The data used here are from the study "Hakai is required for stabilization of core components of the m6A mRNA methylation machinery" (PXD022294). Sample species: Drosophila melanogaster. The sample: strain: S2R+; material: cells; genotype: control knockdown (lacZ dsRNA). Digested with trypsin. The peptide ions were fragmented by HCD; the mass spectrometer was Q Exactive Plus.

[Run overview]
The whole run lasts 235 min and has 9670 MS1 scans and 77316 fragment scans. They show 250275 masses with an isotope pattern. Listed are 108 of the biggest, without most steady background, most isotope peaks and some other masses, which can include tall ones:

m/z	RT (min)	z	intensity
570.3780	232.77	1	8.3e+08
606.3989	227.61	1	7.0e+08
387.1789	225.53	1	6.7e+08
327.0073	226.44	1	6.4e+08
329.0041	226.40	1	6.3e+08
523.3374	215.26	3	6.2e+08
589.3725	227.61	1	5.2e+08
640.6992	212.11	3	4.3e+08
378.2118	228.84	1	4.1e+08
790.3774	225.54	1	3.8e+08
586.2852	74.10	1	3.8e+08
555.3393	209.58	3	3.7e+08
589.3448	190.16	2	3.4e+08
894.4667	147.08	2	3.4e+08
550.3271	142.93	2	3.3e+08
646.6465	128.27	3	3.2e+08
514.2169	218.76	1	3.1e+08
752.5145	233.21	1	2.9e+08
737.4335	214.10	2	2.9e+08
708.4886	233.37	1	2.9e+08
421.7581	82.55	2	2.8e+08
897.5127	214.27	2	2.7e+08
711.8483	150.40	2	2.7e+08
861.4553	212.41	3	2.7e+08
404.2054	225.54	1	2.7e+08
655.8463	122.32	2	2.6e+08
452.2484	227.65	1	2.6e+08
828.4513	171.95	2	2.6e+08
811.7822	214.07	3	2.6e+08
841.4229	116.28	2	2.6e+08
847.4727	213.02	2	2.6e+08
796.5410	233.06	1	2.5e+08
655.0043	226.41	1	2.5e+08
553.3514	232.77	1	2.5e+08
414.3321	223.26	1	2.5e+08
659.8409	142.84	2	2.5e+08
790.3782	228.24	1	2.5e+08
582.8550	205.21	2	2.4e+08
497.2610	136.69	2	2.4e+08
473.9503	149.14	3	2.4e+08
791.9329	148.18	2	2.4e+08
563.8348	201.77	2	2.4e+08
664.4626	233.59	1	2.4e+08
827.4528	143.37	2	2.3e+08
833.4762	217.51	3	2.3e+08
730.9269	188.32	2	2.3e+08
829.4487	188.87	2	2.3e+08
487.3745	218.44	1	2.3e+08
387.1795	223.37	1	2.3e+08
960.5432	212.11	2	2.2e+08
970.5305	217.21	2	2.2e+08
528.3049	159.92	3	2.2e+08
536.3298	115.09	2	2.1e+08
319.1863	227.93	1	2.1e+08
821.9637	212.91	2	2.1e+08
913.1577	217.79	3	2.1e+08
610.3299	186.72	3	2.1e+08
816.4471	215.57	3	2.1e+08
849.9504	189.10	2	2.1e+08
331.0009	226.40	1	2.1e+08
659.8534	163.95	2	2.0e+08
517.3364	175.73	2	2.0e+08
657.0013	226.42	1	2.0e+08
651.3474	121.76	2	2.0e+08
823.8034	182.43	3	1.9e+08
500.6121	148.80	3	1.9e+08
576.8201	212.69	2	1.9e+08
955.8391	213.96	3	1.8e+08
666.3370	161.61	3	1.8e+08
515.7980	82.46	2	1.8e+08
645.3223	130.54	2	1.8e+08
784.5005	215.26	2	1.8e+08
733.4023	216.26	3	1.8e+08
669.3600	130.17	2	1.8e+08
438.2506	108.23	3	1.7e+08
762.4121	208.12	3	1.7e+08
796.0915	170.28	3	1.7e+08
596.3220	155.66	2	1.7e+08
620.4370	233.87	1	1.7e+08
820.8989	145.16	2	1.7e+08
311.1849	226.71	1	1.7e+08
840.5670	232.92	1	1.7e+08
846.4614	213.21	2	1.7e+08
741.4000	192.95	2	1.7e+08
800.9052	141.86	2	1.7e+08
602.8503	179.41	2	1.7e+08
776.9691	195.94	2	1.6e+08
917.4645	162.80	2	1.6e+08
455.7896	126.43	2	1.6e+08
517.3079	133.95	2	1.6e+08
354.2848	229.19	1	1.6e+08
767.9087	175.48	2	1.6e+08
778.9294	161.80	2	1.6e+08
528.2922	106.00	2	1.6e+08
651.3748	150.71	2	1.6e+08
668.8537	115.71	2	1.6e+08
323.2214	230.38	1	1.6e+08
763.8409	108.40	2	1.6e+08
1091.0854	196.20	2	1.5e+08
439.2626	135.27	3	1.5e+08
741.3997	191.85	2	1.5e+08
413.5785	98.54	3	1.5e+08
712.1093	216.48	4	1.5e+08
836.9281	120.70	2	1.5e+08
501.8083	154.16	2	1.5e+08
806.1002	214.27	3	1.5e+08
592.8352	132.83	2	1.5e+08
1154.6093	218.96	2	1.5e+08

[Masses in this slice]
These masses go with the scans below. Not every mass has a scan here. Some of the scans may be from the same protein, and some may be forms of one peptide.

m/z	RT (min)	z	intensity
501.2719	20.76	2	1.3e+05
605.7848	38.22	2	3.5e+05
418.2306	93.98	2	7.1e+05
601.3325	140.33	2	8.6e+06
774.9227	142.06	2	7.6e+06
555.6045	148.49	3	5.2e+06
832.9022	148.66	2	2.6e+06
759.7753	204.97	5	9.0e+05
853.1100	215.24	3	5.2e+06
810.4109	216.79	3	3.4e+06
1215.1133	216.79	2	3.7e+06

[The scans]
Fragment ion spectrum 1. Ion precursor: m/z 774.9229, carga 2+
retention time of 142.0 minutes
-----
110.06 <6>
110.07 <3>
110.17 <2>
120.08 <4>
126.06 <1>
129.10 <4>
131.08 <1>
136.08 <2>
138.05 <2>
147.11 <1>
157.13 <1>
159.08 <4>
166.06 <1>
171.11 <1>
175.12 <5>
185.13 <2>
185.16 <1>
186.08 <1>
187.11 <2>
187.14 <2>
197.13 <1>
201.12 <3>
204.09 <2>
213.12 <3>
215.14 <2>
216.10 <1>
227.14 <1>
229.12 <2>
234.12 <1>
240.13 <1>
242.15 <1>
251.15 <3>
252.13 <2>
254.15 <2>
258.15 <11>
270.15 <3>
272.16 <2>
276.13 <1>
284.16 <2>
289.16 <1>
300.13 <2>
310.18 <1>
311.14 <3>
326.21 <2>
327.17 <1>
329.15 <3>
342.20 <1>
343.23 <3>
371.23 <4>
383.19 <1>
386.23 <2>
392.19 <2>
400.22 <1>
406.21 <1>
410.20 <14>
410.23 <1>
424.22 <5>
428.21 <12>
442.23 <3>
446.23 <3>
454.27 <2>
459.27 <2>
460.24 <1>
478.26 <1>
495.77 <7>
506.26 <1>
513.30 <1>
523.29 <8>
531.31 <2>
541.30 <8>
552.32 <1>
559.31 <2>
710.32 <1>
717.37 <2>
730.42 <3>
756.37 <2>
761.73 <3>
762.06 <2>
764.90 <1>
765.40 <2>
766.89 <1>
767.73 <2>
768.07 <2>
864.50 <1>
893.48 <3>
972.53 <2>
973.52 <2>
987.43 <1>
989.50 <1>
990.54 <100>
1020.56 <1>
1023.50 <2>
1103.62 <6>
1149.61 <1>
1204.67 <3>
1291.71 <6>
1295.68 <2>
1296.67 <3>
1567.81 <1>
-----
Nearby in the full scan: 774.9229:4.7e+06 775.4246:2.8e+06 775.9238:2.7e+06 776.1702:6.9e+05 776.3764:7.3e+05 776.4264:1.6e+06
Peptide matches: {"SAVSTIPYGTLGINR": "99%"}
What each peak is: [(175.12, "y1"), (289.16, "y2"), (459.27, "y4"), (730.42, "y7"), (893.48, "y8"), (990.54, "y9"), (495.77, "y9(2+)"), (1103.62, "y10"), (552.32, "y10(2+)"), (1204.67, "y11"), (1291.71, "y12"), (159.08, "b2"), (258.15, "b3"), (446.23, "b5"), (559.31, "b6"), (972.53, "y9-18"), (973.52, "y9-17"), (240.13, "b3-18"), (327.17, "b4-18"), (428.21, "b5-18"), (541.30, "b6-18"), (131.08, "a2"), (531.31, "a6"), (171.11, "AV internal"), (187.11, "VS internal"), (187.14, "TI-28 internal"), (197.13, "TI-18 internal"), (215.14, "TI internal"), (254.15, "GTL-18 internal"), (272.16, "GTL internal"), (136.08, "immonium Y")]

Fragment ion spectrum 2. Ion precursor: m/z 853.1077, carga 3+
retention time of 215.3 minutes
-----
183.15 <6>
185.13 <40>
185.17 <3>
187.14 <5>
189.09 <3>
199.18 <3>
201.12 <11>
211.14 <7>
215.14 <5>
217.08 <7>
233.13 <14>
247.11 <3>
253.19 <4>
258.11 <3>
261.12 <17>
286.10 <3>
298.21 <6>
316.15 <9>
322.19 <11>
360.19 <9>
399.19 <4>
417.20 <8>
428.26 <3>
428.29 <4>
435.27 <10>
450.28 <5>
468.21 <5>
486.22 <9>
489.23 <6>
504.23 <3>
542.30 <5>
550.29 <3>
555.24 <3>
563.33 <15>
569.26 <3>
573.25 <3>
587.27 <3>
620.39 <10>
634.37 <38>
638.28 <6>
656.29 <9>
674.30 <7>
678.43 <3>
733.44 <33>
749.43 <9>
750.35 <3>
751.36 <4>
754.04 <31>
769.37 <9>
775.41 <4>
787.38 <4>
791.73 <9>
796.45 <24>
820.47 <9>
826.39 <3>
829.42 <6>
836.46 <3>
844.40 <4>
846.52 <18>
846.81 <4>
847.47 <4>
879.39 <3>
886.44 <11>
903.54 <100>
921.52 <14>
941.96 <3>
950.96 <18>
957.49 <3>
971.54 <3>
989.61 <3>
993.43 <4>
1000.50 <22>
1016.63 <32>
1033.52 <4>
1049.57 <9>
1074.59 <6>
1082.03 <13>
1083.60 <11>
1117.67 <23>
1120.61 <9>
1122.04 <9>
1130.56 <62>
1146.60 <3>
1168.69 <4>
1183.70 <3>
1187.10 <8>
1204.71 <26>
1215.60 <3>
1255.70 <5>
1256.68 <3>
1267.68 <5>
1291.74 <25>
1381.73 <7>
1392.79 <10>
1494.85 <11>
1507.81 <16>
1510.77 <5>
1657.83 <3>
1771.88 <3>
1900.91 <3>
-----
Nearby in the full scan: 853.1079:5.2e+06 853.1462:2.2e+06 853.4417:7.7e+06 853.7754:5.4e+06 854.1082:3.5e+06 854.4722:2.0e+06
Peptide matches: {"AILPYVENFENFAQTAEGIFRK": "99%"}
What each peak is: [(450.28, "y3"), (620.39, "y5"), (749.43, "y6"), (820.47, "y7"), (921.52, "y8"), (1049.57, "y9"), (1120.61, "y10"), (1267.68, "y11"), (1381.73, "y12"), (1510.77, "y13"), (1657.83, "y14"), (829.42, "y14(2+)"), (1771.88, "y15"), (886.44, "y15(2+)"), (1900.91, "y16"), (950.96, "y16(2+)"), (1000.50, "y17(2+)"), (1082.03, "y18(2+)"), (1130.56, "y19(2+)"), (754.04, "y19(3+)"), (1187.10, "y20(2+)"), (791.73, "y20(3+)"), (185.13, "b2"), (298.21, "b3"), (941.96, "y16-18(2+)"), (1122.04, "y19-17(2+)"), (258.11, "AEG internal"), (360.19, "PYV internal"), (489.23, "PYVE internal"), (750.35, "PYVENF internal")]

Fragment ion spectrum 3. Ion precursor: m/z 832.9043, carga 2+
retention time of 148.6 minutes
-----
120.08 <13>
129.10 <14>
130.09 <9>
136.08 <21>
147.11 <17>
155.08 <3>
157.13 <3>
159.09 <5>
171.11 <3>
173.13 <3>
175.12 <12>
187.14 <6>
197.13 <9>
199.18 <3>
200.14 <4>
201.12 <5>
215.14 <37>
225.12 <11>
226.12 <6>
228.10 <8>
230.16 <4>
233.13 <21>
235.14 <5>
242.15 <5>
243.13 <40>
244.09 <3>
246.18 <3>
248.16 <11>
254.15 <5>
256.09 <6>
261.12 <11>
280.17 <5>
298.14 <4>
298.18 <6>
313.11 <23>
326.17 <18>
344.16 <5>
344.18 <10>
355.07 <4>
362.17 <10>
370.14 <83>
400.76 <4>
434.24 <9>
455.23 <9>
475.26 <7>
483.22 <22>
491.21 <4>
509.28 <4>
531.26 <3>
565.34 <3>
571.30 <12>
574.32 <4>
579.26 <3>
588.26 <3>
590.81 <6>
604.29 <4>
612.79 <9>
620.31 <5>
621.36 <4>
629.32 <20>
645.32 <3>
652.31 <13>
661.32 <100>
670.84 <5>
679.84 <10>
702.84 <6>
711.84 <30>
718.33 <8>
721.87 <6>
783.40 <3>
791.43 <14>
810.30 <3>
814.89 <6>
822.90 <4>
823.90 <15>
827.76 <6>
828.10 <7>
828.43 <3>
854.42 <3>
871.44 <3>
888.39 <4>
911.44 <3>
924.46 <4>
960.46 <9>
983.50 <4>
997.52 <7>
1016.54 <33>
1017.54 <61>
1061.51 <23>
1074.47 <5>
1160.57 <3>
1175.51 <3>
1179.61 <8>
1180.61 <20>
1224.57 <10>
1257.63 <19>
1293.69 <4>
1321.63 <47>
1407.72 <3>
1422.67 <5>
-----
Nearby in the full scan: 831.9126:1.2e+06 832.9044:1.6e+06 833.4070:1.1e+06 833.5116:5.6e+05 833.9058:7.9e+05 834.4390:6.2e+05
Peptide matches: {"ELTPYTELM(ox)HWTK": "99%"}
What each peak is: [(147.11, "y1"), (248.16, "y2"), (434.24, "y3"), (571.30, "y4"), (718.33, "y5"), (960.46, "y7"), (1061.51, "y8"), (531.26, "y8(2+)"), (1224.57, "y9"), (612.79, "y9(2+)"), (1321.63, "y10"), (661.32, "y10(2+)"), (1422.67, "y11"), (711.84, "y11(2+)"), (243.13, "b2"), (344.18, "b3"), (604.29, "b5"), (129.10, "y1-18"), (130.09, "y1-17"), (997.52, "y8-64"), (1160.57, "y9-64"), (1257.63, "y10-64"), (629.32, "y10-64(2+)"), (652.31, "y10-18(2+)"), (679.84, "y11-64(2+)"), (702.84, "y11-18(2+)"), (225.12, "b2-18"), (326.17, "b3-18"), (215.14, "a2"), (823.90, "p-18(2+)"), (233.13, "PY-28 internal"), (261.12, "PY internal"), (344.16, "TPY-18 internal"), (362.17, "TPY internal"), (475.26, "LTPY internal"), (491.21, "PYTE internal"), (136.08, "immonium Y"), (159.09, "immonium W")]

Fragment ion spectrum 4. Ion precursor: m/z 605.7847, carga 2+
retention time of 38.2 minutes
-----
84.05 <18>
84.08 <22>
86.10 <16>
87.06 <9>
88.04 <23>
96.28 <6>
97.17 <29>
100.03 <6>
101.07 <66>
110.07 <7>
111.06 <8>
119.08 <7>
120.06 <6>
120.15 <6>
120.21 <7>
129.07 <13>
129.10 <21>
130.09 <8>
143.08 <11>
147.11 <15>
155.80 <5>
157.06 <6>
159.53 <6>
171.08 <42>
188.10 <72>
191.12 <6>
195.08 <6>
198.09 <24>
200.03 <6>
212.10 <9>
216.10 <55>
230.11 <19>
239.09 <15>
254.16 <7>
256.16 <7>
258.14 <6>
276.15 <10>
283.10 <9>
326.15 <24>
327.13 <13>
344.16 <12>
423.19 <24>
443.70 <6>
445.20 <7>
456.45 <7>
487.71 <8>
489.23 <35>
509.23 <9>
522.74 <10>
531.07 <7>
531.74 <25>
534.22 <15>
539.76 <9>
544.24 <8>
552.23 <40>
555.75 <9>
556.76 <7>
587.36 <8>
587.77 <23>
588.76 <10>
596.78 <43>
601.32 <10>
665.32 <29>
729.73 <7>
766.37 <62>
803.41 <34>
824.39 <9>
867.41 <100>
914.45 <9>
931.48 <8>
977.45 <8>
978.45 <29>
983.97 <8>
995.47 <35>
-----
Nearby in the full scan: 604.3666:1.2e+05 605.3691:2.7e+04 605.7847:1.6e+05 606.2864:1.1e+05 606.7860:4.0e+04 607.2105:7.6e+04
Peptide matches: {"NTQTTLEM(ox)EK": "99%"}
What each peak is: [(147.11, "y1"), (276.15, "y2"), (423.19, "y3"), (552.23, "y4"), (665.32, "y5"), (766.37, "y6"), (867.41, "y7"), (995.47, "y8"), (216.10, "b2"), (344.16, "b3"), (445.20, "b4"), (129.10, "y1-18"), (130.09, "y1-17"), (258.14, "y2-18"), (534.22, "y4-18"), (601.32, "y5-64"), (803.41, "y7-64"), (931.48, "y8-64"), (978.45, "y8-17"), (489.23, "y8-18(2+)"), (539.76, "y9-18(2+)"), (198.09, "b2-18"), (326.15, "b3-18"), (327.13, "b3-17"), (87.06, "a1"), (188.10, "a2"), (596.78, "p-18(2+)"), (212.10, "TQ-18 internal"), (230.11, "TQ internal"), (84.05, "immonium E-18"), (84.08, "immonium K-17"), (86.10, "immonium L/I"), (101.07, "immonium Q")]

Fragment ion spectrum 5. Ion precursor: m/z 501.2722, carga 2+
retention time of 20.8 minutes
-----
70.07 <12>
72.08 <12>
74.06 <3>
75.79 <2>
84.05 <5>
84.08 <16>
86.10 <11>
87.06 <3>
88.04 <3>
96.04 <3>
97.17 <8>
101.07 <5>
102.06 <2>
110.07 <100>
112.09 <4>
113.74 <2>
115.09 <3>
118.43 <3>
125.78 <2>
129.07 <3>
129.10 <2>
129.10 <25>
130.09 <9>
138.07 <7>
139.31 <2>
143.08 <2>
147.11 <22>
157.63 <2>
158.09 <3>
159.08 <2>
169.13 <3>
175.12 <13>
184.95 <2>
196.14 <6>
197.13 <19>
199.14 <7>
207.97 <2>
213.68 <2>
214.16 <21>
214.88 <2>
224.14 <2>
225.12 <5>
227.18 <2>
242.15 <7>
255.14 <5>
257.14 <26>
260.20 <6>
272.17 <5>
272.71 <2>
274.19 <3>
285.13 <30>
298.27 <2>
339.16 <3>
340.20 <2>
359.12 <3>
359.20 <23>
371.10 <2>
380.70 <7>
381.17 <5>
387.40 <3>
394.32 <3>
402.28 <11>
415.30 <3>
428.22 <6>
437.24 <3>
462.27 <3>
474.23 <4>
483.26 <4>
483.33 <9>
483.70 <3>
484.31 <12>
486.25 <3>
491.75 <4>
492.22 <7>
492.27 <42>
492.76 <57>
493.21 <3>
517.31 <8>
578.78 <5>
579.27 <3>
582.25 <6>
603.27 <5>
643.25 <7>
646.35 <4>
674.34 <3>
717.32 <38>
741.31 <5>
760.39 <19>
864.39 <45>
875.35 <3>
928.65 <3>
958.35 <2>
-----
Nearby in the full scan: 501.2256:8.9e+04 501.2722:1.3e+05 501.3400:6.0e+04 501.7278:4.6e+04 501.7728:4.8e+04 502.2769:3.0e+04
Peptide matches: {"QINEDVRK": "99%"}
What each peak is: [(147.11, "y1"), (402.28, "y3"), (517.31, "y4"), (646.35, "y5"), (760.39, "y6"), (380.70, "y6(2+)"), (437.24, "y7(2+)"), (242.15, "b2"), (428.22, "b7(2+)"), (129.10, "y1-18"), (130.09, "y1-17"), (224.14, "b2-18"), (225.12, "b2-17"), (339.16, "b3-17"), (582.25, "b5-18"), (101.07, "a1"), (214.16, "a2"), (492.27, "p-18(2+)"), (492.76, "p-17(2+)"), (359.12, "NED internal"), (72.08, "immonium V"), (84.05, "immonium E-18"), (84.08, "immonium K-17"), (86.10, "immonium L/I"), (87.06, "immonium N"), (88.04, "immonium D"), (102.06, "immonium E"), (112.09, "immonium R-17")]
Probably mixed in: HFNEDSPR (2+, m/z 501.23): y1 175.12, y2 272.17, b2 285.13, y3 359.20, y4 474.23, y5 603.27, b5 643.25, y6 717.32, y7 864.39

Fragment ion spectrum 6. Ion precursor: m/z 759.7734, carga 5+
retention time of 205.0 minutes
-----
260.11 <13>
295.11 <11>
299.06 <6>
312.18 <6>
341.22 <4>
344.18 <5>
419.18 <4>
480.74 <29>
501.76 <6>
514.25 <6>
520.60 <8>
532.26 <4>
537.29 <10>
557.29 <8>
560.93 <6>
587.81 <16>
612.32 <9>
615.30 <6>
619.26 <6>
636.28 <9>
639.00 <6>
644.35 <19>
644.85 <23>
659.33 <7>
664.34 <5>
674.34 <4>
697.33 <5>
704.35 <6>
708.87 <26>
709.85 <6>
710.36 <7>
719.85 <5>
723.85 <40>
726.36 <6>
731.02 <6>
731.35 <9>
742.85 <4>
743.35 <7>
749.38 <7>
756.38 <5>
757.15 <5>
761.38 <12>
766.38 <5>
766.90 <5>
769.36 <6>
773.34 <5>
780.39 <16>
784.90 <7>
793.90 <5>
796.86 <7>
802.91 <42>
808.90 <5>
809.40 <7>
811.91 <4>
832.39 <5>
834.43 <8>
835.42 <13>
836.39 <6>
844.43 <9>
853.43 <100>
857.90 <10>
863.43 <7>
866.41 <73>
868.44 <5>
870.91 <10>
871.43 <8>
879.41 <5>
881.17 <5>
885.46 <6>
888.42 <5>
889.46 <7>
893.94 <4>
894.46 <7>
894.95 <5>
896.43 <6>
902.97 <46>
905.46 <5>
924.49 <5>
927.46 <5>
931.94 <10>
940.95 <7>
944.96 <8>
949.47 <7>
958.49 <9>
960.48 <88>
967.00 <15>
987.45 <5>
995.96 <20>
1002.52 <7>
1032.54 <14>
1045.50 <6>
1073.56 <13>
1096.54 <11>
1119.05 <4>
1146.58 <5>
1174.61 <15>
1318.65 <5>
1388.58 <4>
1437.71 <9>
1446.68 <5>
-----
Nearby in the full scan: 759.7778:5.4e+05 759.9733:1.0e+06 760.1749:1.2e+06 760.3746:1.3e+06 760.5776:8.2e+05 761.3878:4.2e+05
Peptide matches: {"FM(ox)NNLFIHLGNEIGDMQVTSTELTLPNHSNVHR": "99%"}
What each peak is: [(312.18, "y2"), (612.32, "y5"), (749.38, "y6"), (863.43, "y7"), (960.48, "y8"), (480.74, "y8(2+)"), (1073.56, "y9"), (537.29, "y9(2+)"), (1174.61, "y10"), (587.81, "y10(2+)"), (644.35, "y11(2+)"), (708.87, "y12(2+)"), (802.91, "y14(2+)"), (853.43, "y15(2+)"), (902.97, "y16(2+)"), (967.00, "y17(2+)"), (295.11, "b2"), (636.28, "b5"), (896.43, "b7"), (1146.58, "b9"), (659.33, "b11(2+)"), (1446.68, "b12"), (723.85, "b12(2+)"), (780.39, "b13(2+)"), (808.90, "b14(2+)"), (866.41, "b15(2+)"), (931.94, "b16(2+)"), (995.96, "b17(2+)"), (1045.50, "b18(2+)"), (793.90, "y14-18(2+)"), (844.43, "y15-18(2+)"), (894.46, "y16-17(2+)"), (958.49, "y17-17(2+)"), (619.26, "b5-17"), (879.41, "b7-17"), (857.90, "b15-17(2+)"), (987.45, "b17-17(2+)"), (868.44, "a7"), (949.47, "p(4+)"), (260.11, "MQ internal"), (344.18, "TEL internal"), (419.18, "TSTE internal"), (644.85, "y11(2+) isotope"), (809.40, "b14(2+) isotope")]

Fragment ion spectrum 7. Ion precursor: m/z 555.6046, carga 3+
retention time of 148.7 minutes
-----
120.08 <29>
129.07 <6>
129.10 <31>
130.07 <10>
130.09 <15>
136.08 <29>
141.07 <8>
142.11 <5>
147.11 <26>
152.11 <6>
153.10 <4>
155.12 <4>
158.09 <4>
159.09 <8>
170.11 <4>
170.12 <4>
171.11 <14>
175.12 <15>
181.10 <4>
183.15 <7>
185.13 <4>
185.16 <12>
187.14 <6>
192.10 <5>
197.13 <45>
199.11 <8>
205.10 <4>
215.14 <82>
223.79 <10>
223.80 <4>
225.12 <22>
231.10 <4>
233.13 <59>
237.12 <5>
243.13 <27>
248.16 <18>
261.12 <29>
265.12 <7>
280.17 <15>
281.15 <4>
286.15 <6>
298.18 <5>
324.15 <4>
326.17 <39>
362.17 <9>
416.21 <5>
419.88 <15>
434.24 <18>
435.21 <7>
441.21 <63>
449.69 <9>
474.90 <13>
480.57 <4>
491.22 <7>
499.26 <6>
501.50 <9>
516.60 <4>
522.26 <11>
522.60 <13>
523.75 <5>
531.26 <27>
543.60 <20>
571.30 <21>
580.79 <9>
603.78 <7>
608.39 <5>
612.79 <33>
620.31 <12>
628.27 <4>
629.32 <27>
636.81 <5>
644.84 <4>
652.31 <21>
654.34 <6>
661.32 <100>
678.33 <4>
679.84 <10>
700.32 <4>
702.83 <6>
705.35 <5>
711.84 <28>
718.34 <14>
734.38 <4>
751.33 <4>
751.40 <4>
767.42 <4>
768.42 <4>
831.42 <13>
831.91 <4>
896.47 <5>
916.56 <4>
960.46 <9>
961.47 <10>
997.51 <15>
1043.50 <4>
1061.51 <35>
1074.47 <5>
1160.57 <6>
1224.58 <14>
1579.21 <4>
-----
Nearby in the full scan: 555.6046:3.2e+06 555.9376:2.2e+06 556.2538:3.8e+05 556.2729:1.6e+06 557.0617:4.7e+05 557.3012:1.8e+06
The same neutral mass as scan 3, in a different charge state and at about the same time. The peaks in common include that scan's y5, y7, y8, y8(2+), y9, y9(2+), y10(2+) and y11(2+).
Peptide matches: {"ELTPYTELM(ox)HWTK": "99%"}
What each peak is: [(147.11, "y1"), (248.16, "y2"), (434.24, "y3"), (571.30, "y4"), (286.15, "y4(2+)"), (718.34, "y5"), (831.42, "y6"), (416.21, "y6(2+)"), (960.46, "y7"), (1061.51, "y8"), (531.26, "y8(2+)"), (1224.58, "y9"), (612.79, "y9(2+)"), (661.32, "y10(2+)"), (441.21, "y10(3+)"), (711.84, "y11(2+)"), (474.90, "y11(3+)"), (243.13, "b2"), (705.35, "b6"), (129.10, "y1-18"), (130.09, "y1-17"), (654.34, "y5-64"), (700.32, "y5-18"), (767.42, "y6-64"), (896.47, "y7-64"), (997.51, "y8-64"), (1043.50, "y8-18"), (499.26, "y8-64(2+)"), (1160.57, "y9-64"), (580.79, "y9-64(2+)"), (603.78, "y9-18(2+)"), (629.32, "y10-64(2+)"), (652.31, "y10-18(2+)"), (679.84, "y11-64(2+)"), (702.83, "y11-18(2+)"), (225.12, "b2-18"), (326.17, "b3-18"), (215.14, "a2"), (171.11, "TP-28 internal"), (181.10, "TP-18 internal"), (199.11, "TP internal"), (231.10, "TE internal"), (233.13, "PY-28 internal"), (237.12, "YT-28 internal"), (261.12, "PY internal"), (265.12, "YT internal"), (324.15, "HW internal"), (362.17, "TPY internal"), (491.22, "PYTE internal"), (751.33, "PYTELM(ox) internal"), (136.08, "immonium Y"), (159.09, "immonium W"), (961.47, "y7 isotope")]

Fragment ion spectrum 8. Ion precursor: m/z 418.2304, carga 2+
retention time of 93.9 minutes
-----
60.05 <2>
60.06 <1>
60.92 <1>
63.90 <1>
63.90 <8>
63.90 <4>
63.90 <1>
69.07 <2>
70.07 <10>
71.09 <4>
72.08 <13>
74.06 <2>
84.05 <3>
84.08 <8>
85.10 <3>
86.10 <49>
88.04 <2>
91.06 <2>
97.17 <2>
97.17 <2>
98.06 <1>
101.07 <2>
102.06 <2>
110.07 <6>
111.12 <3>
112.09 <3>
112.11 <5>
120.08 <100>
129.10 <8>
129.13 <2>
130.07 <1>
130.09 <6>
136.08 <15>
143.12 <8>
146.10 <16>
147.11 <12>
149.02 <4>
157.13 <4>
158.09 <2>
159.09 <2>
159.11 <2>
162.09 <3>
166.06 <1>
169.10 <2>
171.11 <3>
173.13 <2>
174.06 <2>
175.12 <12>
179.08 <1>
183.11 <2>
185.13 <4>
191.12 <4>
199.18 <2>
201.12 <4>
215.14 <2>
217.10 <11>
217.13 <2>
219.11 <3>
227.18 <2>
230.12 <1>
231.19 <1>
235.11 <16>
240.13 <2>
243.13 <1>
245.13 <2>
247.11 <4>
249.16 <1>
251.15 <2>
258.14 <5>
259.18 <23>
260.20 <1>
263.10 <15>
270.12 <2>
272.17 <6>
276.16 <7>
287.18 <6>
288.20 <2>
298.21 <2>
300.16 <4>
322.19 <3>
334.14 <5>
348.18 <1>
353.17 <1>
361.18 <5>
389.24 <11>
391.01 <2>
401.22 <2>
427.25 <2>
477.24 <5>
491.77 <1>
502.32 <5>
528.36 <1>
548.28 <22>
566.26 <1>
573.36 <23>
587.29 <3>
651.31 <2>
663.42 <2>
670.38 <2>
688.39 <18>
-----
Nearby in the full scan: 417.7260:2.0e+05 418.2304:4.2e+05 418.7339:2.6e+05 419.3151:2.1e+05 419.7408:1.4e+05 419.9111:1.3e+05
Peptide matches: {"FDALLEK": "99%"}
What each peak is: [(147.11, "y1"), (276.16, "y2"), (389.24, "y3"), (502.32, "y4"), (573.36, "y5"), (688.39, "y6"), (263.10, "b2"), (334.14, "b3"), (129.10, "y1-18"), (130.09, "y1-17"), (258.14, "y2-18"), (670.38, "y6-18"), (235.11, "a2"), (157.13, "AL-28 internal"), (185.13, "AL internal"), (199.18, "LL-28 internal"), (215.14, "LE-28 internal"), (227.18, "LL internal"), (243.13, "LE internal"), (298.21, "ALL internal"), (300.16, "DAL internal"), (427.25, "ALLE internal"), (84.05, "immonium E-18"), (84.08, "immonium K-17"), (86.10, "immonium L/I"), (88.04, "immonium D"), (102.06, "immonium E"), (120.08, "immonium F")]

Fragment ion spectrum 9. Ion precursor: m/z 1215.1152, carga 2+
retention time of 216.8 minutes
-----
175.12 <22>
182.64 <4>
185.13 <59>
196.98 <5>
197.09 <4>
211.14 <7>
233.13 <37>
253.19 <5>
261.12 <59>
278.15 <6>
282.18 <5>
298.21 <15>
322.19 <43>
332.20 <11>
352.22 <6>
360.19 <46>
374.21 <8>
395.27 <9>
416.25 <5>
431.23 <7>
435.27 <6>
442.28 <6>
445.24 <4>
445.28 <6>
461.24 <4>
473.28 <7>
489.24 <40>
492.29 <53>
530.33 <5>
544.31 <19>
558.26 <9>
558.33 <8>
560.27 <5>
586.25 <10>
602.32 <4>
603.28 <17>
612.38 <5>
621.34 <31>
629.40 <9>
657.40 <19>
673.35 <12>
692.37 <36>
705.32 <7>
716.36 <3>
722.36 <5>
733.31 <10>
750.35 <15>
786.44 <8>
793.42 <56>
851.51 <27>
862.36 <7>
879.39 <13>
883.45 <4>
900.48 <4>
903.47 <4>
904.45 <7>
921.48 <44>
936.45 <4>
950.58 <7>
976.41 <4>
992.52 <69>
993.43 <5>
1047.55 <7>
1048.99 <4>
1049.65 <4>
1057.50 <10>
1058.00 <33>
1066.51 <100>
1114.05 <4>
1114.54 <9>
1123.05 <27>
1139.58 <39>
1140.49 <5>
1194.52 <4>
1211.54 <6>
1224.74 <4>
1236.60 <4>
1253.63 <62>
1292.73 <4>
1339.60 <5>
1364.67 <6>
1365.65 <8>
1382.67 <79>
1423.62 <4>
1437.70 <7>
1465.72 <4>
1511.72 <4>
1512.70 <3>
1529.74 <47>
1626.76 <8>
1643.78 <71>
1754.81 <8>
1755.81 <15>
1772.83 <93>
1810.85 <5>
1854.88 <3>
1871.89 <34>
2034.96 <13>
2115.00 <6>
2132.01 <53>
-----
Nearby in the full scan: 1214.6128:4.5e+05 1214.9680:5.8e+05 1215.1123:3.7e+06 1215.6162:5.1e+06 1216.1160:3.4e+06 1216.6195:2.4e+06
Against scan 2, the neutral mass is about 128.09 Da lighter. Recurring here: that scan's b2 and b3. Shifted by that mass: scan 2's y3 to 322.19 (y2 here), y5 to 492.29 (y4 here), y6 to 621.34 (y5 here), y7 to 692.37 (y6 here), y8 to 793.42 (y7 here).
Peptide matches: {"AILPYVENFENFAQTAEGIFR": "99%"}
What each peak is: [(175.12, "y1"), (322.19, "y2"), (435.27, "y3"), (492.29, "y4"), (621.34, "y5"), (692.37, "y6"), (793.42, "y7"), (921.48, "y8"), (992.52, "y9"), (1139.58, "y10"), (1253.63, "y11"), (1382.67, "y12"), (1529.74, "y13"), (1643.78, "y14"), (1772.83, "y15"), (1871.89, "y16"), (936.45, "y16(2+)"), (2034.96, "y17"), (2132.01, "y18"), (1066.51, "y18(2+)"), (1123.05, "y19(2+)"), (185.13, "b2"), (298.21, "b3"), (395.27, "b4"), (558.33, "b5"), (657.40, "b6"), (786.44, "b7"), (900.48, "b8"), (1047.55, "b9"), (1437.70, "b12"), (903.47, "y8-18"), (904.45, "y8-17"), (1236.60, "y11-17"), (1364.67, "y12-18"), (1365.65, "y12-17"), (1511.72, "y13-18"), (1512.70, "y13-17"), (1626.76, "y14-17"), (1754.81, "y15-18"), (1755.81, "y15-17"), (1854.88, "y16-17"), (2115.00, "y18-17"), (1057.50, "y18-18(2+)"), (1058.00, "y18-17(2+)"), (1114.05, "y19-18(2+)"), (1114.54, "y19-17(2+)"), (883.45, "b8-17"), (530.33, "a5"), (629.40, "a6"), (211.14, "LP internal"), (233.13, "PY-28 internal"), (261.12, "PY internal"), (360.19, "PYV internal"), (374.21, "LPY internal"), (473.28, "LPYV internal"), (489.24, "PYVE internal"), (603.28, "PYVEN internal"), (750.35, "PYVENF internal")]

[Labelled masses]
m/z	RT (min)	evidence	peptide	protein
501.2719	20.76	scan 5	QINEDVRK	Sec3
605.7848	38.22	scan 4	NTQTTLEM(ox)EK	Sec3
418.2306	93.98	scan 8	FDALLEK	Sec3
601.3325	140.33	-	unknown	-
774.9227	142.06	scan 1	SAVSTIPYGTLGINR	Sec3
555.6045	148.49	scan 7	ELTPYTELM(ox)HWTK	Sec3
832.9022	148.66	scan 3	ELTPYTELM(ox)HWTK	Sec3
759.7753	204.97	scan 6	FM(ox)NNLFIHLGNEIGDMQVTSTELTLPNHSNVHR	Sec3
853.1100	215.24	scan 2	AILPYVENFENFAQTAEGIFRK	Sec3
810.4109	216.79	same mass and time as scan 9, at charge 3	AILPYVENFENFAQTAEGIFR	Sec3
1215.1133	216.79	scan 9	AILPYVENFENFAQTAEGIFR	Sec3

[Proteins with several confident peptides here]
- Scans 1, 2, 3, 4, 5, 6, 7, 8 and 9: 8 peptides of Exocyst complex component 1 (Sec3, Q9VVG4). These scans cover residues 367-412, 469-483, 498-504, 535-544, 572-579 and 665-686 of its 889 residues.